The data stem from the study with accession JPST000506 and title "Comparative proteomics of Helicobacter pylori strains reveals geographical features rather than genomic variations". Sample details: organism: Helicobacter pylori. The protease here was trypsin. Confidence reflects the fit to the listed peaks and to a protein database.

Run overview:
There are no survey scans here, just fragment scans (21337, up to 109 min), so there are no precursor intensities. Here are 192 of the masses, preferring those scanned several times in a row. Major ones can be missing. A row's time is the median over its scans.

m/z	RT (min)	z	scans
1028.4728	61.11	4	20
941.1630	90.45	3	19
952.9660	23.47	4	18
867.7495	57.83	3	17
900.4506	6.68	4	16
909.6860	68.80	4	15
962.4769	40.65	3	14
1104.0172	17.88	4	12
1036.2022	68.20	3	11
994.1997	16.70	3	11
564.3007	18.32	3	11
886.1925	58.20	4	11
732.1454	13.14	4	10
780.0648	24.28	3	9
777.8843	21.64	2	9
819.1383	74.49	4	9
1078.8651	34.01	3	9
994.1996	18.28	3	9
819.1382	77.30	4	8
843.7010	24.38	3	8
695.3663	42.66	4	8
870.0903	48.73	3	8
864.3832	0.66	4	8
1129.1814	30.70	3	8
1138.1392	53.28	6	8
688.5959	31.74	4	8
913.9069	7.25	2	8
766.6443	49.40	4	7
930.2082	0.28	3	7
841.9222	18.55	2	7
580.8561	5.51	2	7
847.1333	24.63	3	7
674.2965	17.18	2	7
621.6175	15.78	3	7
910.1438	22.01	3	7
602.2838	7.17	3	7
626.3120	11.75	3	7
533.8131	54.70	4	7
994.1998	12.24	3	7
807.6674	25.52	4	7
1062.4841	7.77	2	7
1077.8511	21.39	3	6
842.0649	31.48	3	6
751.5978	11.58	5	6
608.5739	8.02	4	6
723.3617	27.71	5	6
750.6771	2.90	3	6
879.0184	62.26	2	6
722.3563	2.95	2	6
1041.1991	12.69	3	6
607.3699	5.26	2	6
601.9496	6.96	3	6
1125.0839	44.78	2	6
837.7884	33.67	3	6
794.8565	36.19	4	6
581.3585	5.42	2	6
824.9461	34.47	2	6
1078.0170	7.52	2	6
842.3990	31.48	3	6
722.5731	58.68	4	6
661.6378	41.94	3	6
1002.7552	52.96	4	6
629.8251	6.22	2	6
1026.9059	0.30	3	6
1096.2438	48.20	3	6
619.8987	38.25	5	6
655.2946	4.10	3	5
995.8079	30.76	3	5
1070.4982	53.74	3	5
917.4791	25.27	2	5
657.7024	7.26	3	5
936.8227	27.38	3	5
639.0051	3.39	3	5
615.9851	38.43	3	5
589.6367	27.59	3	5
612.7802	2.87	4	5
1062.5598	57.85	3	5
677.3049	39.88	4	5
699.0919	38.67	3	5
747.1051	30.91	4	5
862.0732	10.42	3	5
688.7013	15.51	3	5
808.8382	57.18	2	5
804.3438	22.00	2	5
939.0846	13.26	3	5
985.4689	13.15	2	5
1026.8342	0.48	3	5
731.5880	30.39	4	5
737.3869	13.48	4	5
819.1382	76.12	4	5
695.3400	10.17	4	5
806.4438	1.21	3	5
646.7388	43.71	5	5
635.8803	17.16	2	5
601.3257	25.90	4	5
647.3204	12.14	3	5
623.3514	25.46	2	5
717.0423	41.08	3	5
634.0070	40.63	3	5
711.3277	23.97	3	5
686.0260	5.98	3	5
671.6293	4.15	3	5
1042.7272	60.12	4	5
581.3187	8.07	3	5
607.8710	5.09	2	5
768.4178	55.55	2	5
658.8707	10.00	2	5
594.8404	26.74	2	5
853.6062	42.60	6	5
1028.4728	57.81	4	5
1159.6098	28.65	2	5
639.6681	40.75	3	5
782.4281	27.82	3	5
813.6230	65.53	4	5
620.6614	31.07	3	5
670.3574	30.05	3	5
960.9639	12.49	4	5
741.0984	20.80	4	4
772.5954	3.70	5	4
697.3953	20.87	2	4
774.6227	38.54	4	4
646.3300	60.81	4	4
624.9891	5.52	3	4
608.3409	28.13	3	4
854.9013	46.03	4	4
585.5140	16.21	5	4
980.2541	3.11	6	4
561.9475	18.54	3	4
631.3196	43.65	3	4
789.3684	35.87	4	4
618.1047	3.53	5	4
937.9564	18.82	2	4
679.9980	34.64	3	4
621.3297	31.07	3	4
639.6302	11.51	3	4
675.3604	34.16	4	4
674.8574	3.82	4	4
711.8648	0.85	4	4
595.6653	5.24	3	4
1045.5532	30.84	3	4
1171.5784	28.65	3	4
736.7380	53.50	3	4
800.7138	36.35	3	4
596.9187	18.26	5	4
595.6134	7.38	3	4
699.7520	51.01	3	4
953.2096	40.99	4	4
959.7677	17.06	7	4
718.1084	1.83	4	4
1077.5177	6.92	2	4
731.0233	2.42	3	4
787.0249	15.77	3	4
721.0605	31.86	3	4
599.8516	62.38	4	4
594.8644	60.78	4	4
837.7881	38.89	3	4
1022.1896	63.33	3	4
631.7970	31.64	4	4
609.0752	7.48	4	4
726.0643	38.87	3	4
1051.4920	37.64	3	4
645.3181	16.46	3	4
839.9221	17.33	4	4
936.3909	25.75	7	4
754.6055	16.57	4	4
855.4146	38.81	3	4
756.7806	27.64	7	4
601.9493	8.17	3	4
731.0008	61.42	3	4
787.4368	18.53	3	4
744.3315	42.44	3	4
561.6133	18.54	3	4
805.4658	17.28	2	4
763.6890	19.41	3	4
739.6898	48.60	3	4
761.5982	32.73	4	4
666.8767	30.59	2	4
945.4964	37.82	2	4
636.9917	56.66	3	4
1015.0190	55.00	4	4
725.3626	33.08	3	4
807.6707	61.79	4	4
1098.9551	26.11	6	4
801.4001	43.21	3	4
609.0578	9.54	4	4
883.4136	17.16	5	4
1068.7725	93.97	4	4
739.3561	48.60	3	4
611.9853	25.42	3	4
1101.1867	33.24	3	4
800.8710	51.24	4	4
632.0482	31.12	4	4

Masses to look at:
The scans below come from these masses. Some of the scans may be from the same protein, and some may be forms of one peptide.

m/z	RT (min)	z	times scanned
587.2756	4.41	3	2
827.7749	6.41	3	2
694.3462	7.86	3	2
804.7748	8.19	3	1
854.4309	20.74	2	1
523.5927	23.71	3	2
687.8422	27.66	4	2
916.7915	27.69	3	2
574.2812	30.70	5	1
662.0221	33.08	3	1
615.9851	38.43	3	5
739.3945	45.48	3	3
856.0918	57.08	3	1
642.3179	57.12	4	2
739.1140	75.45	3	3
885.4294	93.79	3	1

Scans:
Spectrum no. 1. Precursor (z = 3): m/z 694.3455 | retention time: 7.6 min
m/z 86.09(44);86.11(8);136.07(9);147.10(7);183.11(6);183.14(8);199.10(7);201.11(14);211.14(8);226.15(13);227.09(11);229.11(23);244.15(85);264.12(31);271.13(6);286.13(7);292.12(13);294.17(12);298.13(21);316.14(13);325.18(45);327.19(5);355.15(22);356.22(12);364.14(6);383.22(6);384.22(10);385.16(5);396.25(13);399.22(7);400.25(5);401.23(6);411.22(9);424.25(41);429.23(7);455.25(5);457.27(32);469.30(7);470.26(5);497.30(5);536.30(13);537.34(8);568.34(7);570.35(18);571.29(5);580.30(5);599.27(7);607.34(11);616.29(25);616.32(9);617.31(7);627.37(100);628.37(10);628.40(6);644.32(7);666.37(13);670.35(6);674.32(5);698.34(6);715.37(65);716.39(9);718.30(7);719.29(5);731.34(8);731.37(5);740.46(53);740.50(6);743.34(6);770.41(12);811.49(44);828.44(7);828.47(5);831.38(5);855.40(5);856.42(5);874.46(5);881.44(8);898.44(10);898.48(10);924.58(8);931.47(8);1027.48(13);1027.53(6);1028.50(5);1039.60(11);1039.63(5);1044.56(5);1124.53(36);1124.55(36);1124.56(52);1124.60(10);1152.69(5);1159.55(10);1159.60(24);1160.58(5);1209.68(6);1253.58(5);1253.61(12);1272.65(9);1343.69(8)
Possible peptides:
* (cam)-AYPLNVLEPEQYAELFK (leaning, 70%)
* something unlisted (doubtful, 30%)
From: Enoyl-ACP reductase (F7218_01660, A0A1Q4N084), if the peptide is right
Assigned peaks:
imm L/I: 86.09
y4: 536.30
b5-NH3: 599.27
y5: 607.34
b5: 616.32
b6: 715.37
y6: 770.41
b7: 828.47
y7-NH3: 881.44
y7: 898.48
y9: 1124.56
y10: 1253.61

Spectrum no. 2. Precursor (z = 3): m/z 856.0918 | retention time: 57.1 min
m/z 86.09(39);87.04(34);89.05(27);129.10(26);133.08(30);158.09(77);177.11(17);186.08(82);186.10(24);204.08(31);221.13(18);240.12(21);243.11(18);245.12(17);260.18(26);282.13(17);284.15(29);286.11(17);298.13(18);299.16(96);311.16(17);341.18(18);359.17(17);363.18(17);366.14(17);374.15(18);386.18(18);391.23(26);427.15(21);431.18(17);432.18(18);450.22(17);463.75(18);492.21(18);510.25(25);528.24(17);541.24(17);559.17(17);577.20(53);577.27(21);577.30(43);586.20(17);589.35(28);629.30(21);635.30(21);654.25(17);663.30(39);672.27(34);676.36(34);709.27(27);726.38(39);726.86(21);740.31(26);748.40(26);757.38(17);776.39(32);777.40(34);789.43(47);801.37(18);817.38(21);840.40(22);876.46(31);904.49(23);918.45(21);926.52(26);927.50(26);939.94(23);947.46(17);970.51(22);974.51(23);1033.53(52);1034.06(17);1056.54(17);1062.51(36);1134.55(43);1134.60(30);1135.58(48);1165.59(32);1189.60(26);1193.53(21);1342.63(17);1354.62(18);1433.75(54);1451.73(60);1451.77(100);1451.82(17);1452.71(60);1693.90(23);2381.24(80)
Possible peptides:
* NALSDGANMLKPGELEHLVADMLK (fairly confident, 90%)
From: a variant or close relative of 2-dehydro-3-deoxyphosphooctonate aldolase (kdsA, P56060)
Assigned peaks:
imm L/I: 86.09
y4-NH3++: 245.12
b3: 299.16
internal NML: 359.17
y3: 391.23
y8++: 463.75
b6-NH3: 541.24
y5: 577.30
y6: 676.36
y13++: 726.38
y7: 789.43
y8: 926.52
y19++: 1033.53
y21++: 1134.55
y13-H2O: 1433.75
y13: 1451.77
y22: 2381.24

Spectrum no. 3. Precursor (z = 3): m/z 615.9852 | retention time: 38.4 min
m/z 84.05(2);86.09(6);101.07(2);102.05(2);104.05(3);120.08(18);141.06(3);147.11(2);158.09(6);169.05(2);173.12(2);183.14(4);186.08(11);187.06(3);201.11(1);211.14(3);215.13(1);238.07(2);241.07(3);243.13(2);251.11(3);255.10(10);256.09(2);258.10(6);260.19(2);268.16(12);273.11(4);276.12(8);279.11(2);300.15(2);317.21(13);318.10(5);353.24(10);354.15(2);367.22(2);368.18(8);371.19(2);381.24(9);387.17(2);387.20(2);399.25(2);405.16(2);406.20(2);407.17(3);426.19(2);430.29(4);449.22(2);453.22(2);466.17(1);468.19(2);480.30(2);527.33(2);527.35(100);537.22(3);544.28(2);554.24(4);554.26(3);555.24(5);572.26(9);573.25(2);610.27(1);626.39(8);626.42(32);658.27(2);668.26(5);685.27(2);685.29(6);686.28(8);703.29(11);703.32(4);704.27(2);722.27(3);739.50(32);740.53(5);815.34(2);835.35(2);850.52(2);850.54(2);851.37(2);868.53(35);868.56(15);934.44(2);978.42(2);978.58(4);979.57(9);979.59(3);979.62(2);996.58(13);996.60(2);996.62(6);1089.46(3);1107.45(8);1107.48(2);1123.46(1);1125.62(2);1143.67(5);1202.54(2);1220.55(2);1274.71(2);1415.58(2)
Possible peptides:
* NASIGEMFQELVPIGIK (confident, 99%)
From: Phosphoenolpyruvate synthase (ppsA, P56070)
Assigned peaks:
imm L/I: 86.09
imm E: 102.05
imm M: 104.05
b3-NH3: 256.09
y2: 260.19
b4-H2O: 368.18
internal QEL: 371.19
internal MFQ: 407.17
b5-NH3: 426.19
y4: 430.29
y5: 527.35
b6-H2O: 554.26
b6-NH3: 555.24
b6: 572.26
y6: 626.42
b7-H2O: 685.29
b7-NH3: 686.28
b7: 703.32
y7: 739.50
y8-H2O: 850.54
y8: 868.56
b9: 978.42
y9-H2O: 978.58
y9-NH3: 979.59
y9: 996.60
b10-H2O: 1089.46
b10: 1107.48
y10: 1143.67
b11-H2O: 1202.54
b11: 1220.55
y11: 1274.71

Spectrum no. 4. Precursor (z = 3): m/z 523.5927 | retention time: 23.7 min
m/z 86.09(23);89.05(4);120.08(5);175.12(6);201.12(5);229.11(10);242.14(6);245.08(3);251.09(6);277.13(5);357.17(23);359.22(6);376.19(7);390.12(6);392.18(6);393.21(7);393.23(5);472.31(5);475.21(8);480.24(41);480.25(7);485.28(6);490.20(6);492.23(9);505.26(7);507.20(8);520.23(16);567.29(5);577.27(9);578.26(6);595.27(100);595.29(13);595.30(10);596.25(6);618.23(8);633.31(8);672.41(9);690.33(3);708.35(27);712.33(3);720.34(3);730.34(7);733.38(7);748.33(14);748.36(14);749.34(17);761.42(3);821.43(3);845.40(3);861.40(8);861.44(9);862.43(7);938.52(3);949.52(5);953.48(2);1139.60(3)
Possible peptides:
* LQDYIDLLDSFAR (confident, 99%)
From: Flagellar hook-associated protein 1 (BB406_07590, A0AAE5NZC0)
Assigned peaks:
imm F: 120.08
y1: 175.12
y3-NH3: 376.19
internal DYI: 392.18
y3: 393.23
y4: 480.25
internal YIDL: 505.26
b4: 520.23
y5-H2O: 577.27
y5-NH3: 578.26
y5: 595.29
b5: 633.31
y6: 708.35
b6-H2O: 730.34
b6: 748.36
b7: 861.44

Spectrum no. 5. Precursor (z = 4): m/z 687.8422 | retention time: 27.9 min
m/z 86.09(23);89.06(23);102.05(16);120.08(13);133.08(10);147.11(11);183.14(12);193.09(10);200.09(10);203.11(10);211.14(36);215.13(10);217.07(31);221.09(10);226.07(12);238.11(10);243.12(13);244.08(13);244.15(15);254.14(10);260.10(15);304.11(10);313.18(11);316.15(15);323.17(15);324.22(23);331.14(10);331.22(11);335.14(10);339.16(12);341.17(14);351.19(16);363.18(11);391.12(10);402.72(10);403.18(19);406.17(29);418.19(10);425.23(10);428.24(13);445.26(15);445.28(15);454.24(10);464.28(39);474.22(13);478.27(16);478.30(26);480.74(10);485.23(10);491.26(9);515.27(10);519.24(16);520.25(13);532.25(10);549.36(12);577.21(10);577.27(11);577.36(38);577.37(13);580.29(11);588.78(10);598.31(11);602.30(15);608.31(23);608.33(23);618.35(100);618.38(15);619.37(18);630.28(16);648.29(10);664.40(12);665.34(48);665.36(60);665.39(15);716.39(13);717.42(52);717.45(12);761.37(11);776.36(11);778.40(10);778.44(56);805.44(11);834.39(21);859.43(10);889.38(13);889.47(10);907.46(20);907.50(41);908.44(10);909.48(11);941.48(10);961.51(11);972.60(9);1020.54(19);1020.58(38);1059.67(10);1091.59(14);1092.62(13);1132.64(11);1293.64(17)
Possible peptides:
* NMPLIPGVSSSSEVMQALELGYNALK (fairly confident, 90%)
From: 2-dehydro-3-deoxy-phosphogluconate aldolase (B0X64_02050, A0A2A6YNB6)
Assigned peaks:
imm L/I: 86.09
y4: 445.28
y5: 608.33
y6: 665.36
y13-H2O++: 716.39
y7: 778.44
b8-NH3: 805.44
y8-H2O: 889.47
y8: 907.50
b9: 909.48
y9: 1020.58
y10: 1091.59

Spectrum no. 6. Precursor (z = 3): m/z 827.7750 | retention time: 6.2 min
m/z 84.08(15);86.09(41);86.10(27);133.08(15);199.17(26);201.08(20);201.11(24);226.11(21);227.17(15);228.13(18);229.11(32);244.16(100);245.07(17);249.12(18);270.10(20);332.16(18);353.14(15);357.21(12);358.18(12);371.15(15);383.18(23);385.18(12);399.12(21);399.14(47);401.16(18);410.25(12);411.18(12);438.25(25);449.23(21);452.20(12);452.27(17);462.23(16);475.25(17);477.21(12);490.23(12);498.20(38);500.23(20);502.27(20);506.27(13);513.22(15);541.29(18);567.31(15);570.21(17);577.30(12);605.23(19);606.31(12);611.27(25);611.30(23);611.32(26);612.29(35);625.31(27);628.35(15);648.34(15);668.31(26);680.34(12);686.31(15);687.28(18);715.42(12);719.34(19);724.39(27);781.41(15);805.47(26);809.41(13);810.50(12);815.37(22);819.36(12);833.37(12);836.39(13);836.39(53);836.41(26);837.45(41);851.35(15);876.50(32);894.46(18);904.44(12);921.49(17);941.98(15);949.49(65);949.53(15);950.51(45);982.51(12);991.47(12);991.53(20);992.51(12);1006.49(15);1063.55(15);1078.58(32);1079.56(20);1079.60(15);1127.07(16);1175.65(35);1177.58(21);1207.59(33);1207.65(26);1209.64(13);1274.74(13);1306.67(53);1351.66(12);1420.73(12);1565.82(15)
Possible peptides:
* LLPGN(deam)EVIGPAIVESDATTFVIPK (tentative, 55%)
* something unlisted (tentative, 45%)
From: Hydantoinase/oxoprolinase family protein (F7218_07400, A0A7K1P234), if the peptide is right
Assigned peaks:
imm K-NH3: 84.08
b6: 625.31
b7: 724.39
y7: 805.47
b8: 837.45
b9-H2O: 876.50
b10: 991.53
y10: 1078.58
y21++: 1079.56
b12: 1175.65
y11: 1207.59
b13: 1274.74
y12: 1306.67

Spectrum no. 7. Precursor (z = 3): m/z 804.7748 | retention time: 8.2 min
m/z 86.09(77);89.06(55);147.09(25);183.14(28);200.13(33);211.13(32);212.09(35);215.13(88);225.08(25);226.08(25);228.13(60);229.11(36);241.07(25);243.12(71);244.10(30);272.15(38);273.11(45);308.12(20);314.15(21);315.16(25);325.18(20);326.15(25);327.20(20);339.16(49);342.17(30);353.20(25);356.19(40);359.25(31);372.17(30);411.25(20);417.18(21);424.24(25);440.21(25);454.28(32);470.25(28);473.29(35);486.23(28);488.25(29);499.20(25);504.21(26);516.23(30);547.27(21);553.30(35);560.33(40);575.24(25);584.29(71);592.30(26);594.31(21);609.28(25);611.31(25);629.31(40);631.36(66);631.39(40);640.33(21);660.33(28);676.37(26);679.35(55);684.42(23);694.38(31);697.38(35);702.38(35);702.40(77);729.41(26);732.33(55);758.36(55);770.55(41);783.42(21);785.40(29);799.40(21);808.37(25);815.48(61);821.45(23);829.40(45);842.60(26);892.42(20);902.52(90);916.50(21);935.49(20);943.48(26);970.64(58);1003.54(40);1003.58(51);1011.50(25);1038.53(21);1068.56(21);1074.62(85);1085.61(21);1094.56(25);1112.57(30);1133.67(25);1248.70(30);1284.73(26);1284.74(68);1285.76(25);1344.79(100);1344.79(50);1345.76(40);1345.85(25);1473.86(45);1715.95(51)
Possible peptides: no reliable match

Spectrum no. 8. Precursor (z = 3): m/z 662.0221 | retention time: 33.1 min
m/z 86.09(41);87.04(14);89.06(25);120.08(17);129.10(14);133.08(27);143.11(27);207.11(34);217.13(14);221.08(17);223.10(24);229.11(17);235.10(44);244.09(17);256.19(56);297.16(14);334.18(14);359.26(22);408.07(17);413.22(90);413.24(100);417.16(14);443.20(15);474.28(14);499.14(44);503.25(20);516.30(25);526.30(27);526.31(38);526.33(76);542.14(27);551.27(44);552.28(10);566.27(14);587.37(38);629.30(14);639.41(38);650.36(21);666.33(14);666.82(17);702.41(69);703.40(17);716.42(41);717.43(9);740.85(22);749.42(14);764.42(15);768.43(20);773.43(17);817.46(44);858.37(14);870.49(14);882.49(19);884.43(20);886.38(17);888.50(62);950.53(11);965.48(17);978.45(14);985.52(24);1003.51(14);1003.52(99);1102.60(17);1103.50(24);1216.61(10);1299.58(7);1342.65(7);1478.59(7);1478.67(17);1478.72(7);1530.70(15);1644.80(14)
Possible peptides:
* (cam)-IIELLENVDATEIDVLK (leaning, 70%)
* something unlisted (doubtful, 30%)
From: Phosphoenolpyruvate synthase (ppsA, P56070), if the peptide is right
Assigned peaks:
imm L/I: 86.09
y3: 359.26
b3: 413.24
internal DATE: 417.16
y4: 474.28
b4: 526.33
y5: 587.37
b5: 639.41
y6: 716.42
y7: 817.46
y8-H2O: 870.49
b7: 882.49
y8: 888.50
y9-H2O: 985.52
y9: 1003.52
y10: 1102.60

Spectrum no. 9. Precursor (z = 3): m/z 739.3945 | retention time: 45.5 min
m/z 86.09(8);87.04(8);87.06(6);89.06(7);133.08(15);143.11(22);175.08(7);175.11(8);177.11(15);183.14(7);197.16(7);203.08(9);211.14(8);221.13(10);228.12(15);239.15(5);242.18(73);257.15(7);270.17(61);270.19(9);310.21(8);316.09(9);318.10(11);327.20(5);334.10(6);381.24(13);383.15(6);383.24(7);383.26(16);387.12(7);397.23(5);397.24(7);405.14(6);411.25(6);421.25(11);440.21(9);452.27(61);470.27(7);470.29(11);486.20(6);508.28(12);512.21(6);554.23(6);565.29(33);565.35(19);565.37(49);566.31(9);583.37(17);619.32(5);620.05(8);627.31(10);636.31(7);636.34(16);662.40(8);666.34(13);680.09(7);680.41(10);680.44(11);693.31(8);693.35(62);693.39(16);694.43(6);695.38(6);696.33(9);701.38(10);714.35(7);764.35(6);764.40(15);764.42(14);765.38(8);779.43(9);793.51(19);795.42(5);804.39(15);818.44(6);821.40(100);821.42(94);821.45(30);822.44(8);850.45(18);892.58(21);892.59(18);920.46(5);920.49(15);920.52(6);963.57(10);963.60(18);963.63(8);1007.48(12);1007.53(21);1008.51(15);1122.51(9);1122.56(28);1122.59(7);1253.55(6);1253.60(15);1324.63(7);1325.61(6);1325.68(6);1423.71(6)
Possible peptides:
* (cam)-LVLSLPLVAMDSVGAGAGSFVR (leaning, 70%)
* something unlisted (doubtful, 30%)
From: Hydantoinase/oxoprolinase family protein (F7218_07400, A0A7K1P234), if the peptide is right
Assigned peaks:
internal MDS: 334.10
b4: 470.29
y4: 508.28
b5-H2O: 565.37
b5: 583.37
y6-NH3: 619.32
y13++: 627.31
y6: 636.34
b6: 680.44
y7: 693.35
y8: 764.40
b7: 793.51
y9-NH3: 804.39
y9: 821.42
b8: 892.59
y10: 920.49
b9: 963.63
y11: 1007.53
y12: 1122.56
y13: 1253.60
y14: 1324.63
y15: 1423.71

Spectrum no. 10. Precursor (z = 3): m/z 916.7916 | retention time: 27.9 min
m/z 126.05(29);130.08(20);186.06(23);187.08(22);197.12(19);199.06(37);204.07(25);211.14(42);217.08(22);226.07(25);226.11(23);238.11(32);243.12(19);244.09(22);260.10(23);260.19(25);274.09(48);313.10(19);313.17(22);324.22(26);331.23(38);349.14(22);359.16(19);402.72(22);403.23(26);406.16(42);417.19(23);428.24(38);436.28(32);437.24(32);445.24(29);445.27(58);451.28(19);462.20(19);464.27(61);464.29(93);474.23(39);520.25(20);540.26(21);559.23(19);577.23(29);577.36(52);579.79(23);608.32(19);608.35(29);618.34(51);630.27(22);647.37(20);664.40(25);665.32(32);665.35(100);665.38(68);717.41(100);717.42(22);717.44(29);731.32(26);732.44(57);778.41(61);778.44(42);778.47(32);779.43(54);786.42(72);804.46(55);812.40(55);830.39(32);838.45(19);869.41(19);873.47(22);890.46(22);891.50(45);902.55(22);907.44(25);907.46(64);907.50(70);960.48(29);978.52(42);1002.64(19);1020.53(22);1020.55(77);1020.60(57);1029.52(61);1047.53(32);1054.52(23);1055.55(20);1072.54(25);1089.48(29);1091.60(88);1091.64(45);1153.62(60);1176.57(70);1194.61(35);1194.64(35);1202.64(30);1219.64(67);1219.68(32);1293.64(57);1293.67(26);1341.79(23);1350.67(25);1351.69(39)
Same neutral mass as scan 5, in a different charge state and at about the same time. The peaks in common include scan 5's y4, y6, y7, y8 and y10.
Possible peptides:
* NMPLIPGVSSSSEVMQALELGYNALK (fairly confident, 90%)
From: 2-dehydro-3-deoxy-phosphogluconate aldolase (B0X64_02050, A0A2A6YNB6)
Assigned peaks:
y1-NH3: 130.08
y3: 331.23
y8-H2O++: 445.24
y4: 445.27
y5: 608.35
y6: 665.35
y7: 778.44
y8-NH3: 890.46
y8: 907.50
b10-H2O: 978.52
y9: 1020.55
y10: 1091.60
y23-H2O++: 1194.64
y11-NH3: 1202.64
y11: 1219.68
y12: 1350.67

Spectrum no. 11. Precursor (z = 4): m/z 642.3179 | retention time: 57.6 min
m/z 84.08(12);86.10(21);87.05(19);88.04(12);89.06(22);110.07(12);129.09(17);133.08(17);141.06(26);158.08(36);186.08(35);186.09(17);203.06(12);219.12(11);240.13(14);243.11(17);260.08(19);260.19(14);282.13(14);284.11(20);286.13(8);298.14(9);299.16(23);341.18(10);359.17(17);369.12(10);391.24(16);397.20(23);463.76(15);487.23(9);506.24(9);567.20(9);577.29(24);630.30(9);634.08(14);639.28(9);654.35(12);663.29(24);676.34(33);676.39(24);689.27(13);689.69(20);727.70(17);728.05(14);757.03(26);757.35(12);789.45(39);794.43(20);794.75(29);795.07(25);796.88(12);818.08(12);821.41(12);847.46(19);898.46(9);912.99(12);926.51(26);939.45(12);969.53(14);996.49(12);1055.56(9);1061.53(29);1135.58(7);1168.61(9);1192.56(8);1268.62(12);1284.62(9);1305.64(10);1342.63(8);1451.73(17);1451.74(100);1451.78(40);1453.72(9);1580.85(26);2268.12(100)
The same neutral mass as scan 2, in a different charge state. Shared peaks include that scan's y3, y5, y7, y8 and y8++.
Possible peptides:
* NALSDGANMLKPGELEHLVADMLK (fairly confident, 90%)
From: a variant or close relative of 2-dehydro-3-deoxyphosphooctonate aldolase (kdsA, P56060)
Assigned peaks:
imm L/I: 86.10
imm H: 110.07
y3: 391.24
y8++: 463.76
y5: 577.29
y20+++: 727.70
y7: 789.45
y23+++: 818.08
y8: 926.51
y17++: 969.53
y9: 1055.56
y13: 1451.74
y21: 2268.12

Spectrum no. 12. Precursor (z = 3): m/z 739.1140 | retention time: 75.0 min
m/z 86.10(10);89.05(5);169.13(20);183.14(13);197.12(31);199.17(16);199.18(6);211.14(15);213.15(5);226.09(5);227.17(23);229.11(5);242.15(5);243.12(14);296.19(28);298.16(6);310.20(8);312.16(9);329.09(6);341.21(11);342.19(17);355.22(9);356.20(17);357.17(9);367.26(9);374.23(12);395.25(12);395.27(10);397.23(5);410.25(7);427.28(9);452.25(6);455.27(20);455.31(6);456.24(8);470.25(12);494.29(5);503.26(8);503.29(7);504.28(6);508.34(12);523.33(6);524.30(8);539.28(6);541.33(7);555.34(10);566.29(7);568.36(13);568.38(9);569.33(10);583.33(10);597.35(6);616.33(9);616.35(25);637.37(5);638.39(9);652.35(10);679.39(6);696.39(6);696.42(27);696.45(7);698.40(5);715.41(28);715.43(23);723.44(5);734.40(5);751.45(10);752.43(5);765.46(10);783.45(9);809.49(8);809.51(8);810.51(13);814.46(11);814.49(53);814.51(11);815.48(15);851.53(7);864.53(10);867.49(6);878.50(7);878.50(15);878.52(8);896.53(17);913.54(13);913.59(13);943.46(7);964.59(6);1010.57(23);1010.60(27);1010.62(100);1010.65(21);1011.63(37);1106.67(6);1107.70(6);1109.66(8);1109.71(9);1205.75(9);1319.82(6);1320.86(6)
Possible peptides:
* IIEVLQISPIVPVVVIENIK (confident, 99%)
From: 2-dehydro-3-deoxy-phosphogluconate aldolase (B0X64_02050, A0A2A6YNB6)
Assigned peaks:
imm L/I: 86.10
a2: 199.18
y4: 503.29
internal PVVVI: 508.34
y10++: 555.34
b5: 568.38
b6: 696.42
y6-NH3: 698.40
y6: 715.43
b7: 809.51
y7: 814.51
b8-H2O: 878.52
b8: 896.53
y8: 913.59
y9: 1010.62
b10: 1106.67
y10: 1109.71
b11: 1205.75
y12: 1319.82

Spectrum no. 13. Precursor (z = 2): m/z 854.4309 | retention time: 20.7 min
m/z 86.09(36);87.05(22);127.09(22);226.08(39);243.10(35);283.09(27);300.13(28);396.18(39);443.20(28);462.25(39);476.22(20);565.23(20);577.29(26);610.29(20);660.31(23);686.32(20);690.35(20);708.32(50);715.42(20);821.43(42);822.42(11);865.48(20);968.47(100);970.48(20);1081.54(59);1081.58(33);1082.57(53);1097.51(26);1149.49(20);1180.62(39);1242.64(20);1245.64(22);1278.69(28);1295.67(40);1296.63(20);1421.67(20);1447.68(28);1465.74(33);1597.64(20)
Possible peptides:
* NQGLDVLFIMDSVTR (confident, 99%)
From: Flagellum-specific ATP synthase (fliI, O07025)
Assigned peaks:
b2: 243.10
b3: 300.13
y8-NH3++: 476.22
y5: 577.29
b6-NH3: 610.29
y6: 708.32
y7: 821.43
y8: 968.47
y9: 1081.58
y10: 1180.62
y11: 1295.67
y13: 1465.74

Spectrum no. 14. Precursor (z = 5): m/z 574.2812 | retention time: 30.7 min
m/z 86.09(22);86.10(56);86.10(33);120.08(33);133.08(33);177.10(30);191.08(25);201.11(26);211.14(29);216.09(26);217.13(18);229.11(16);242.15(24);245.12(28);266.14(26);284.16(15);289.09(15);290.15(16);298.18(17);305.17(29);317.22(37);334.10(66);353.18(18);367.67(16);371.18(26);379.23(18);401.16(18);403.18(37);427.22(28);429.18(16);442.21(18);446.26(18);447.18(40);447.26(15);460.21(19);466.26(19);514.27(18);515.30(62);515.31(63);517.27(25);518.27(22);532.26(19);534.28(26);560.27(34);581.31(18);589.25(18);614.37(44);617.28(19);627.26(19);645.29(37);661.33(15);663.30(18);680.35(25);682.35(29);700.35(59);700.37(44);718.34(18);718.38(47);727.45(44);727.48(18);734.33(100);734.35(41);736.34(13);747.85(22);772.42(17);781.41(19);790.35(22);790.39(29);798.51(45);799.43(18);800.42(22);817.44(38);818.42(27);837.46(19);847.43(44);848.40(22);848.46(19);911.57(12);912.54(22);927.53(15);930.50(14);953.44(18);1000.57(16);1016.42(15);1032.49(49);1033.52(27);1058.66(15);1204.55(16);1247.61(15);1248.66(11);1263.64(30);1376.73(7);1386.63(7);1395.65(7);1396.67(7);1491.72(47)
Possible peptides:
* LPSVSFSVISMDLPFSQGQIC(cam)GAEGIK (fairly confident, 90%)
From: Thiol peroxidase (tpx, A0A1A9H929)
Assigned peaks:
imm L/I: 86.10
b3: 298.18
y3: 317.22
b4-H2O: 379.23
y4: 446.26
b5-H2O: 466.26
internal PSVSF: 518.27
b7-H2O: 700.37
b7: 718.38
y7: 734.35
b8-H2O: 799.43
b8: 817.44
y8: 847.43
y10: 1032.49
y12: 1247.61
b12: 1263.64
b13: 1376.73
y14: 1491.72

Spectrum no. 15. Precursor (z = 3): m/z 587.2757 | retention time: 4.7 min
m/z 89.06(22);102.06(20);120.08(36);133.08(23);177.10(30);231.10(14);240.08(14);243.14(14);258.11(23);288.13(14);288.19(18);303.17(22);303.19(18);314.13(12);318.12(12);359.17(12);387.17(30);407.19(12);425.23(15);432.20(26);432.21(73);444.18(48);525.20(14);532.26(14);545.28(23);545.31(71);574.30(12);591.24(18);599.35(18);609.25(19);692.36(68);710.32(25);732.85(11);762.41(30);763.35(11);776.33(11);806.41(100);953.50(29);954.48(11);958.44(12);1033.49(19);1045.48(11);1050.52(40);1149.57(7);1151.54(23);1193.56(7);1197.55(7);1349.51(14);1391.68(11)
Possible peptides:
* EQFGFTPFNFIEGAR (fairly confident, 90%)
From: Flagellum-specific ATP synthase (fliI, O07025)
Assigned peaks:
b2: 258.11
internal PFN: 359.17
b3-H2O: 387.17
y4: 432.21
y5: 545.31
b6: 710.32
y7: 806.41
y8: 953.50
y9: 1050.52
b10-H2O: 1197.55

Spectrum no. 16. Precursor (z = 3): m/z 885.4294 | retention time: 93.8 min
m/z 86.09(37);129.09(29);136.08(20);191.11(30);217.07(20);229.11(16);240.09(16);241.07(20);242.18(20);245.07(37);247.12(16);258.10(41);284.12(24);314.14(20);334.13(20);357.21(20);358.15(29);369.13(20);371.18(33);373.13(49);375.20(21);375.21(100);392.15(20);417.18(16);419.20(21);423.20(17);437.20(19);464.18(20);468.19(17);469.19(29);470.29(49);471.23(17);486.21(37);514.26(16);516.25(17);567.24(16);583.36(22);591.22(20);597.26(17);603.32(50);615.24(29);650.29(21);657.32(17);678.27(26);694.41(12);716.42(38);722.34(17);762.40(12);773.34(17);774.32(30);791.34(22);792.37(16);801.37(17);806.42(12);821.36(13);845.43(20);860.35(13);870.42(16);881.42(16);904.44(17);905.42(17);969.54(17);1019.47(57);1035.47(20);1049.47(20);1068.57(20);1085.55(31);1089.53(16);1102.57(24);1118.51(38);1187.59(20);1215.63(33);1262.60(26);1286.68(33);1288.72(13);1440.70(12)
Possible peptides:
* AFDEQSLLDVSYALEQELDLKLD (fairly confident, 90%)
From: Glutamyl-tRNA(Gln) amidotransferase subunit A (gatA, A0A7K1P0N0)
Assigned peaks:
imm L/I: 86.09
imm Y: 136.08
y3-H2O: 357.21
y5: 603.32
b6: 678.27
y6: 716.42
b7-H2O: 773.34
b7-NH3: 774.32
b8: 904.44
b9: 1019.47
y9-NH3: 1085.55
y9: 1102.57
y10: 1215.63
y11: 1286.68

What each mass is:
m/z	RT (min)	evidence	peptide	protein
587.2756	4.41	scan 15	EQFGFTPFNFIEGAR	fliI
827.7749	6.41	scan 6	LLPGN(deam)EVIGPAIVESDATTFVIPK (uncertain)	Hydantoinase/oxoprolinase family protein (A0A7K1P234), if the peptide is right
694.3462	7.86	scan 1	(cam)-AYPLNVLEPEQYAELFK (uncertain)	Enoyl-ACP reductase (A0A1Q4N084), if the peptide is right
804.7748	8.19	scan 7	unknown	-
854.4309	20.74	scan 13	NQGLDVLFIMDSVTR	fliI
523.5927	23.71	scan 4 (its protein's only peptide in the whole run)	LQDYIDLLDSFAR	Flagellar hook-associated protein 1 (A0AAE5NZC0) (rests on one peptide)
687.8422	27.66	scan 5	NMPLIPGVSSSSEVMQALELGYNALK	2-dehydro-3-deoxy-phosphogluconate aldolase (A0A2A6YNB6)
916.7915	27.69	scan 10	NMPLIPGVSSSSEVMQALELGYNALK	2-dehydro-3-deoxy-phosphogluconate aldolase (A0A2A6YNB6)
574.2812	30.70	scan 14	LPSVSFSVISMDLPFSQGQIC(cam)GAEGIK	tpx
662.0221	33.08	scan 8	(cam)-IIELLENVDATEIDVLK (uncertain)	ppsA, if the peptide is right
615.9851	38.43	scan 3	NASIGEMFQELVPIGIK	ppsA
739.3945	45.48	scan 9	(cam)-LVLSLPLVAMDSVGAGAGSFVR (uncertain)	Hydantoinase/oxoprolinase family protein (A0A7K1P234), if the peptide is right
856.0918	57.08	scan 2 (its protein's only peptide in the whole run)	NALSDGANMLKPGELEHLVADMLK	a variant or close relative of kdsA (rests on one peptide)
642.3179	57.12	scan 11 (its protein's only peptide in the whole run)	NALSDGANMLKPGELEHLVADMLK	a variant or close relative of kdsA (rests on one peptide)
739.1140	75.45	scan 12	IIEVLQISPIVPVVVIENIK	2-dehydro-3-deoxy-phosphogluconate aldolase (A0A2A6YNB6)
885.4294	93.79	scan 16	AFDEQSLLDVSYALEQELDLKLD	gatA

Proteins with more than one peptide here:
- Scans 5, 10 and 12: 2 peptides of 2-dehydro-3-deoxy-phosphogluconate aldolase (B0X64_02050, A0A2A6YNB6). These scans cover residues 5-24 and 105-130 of its 208 residues.
- Scans 13 and 15: 2 peptides of Flagellum-specific ATP synthase (fliI, O07025). These scans cover residues 64-78 and 243-257 of its 434 residues.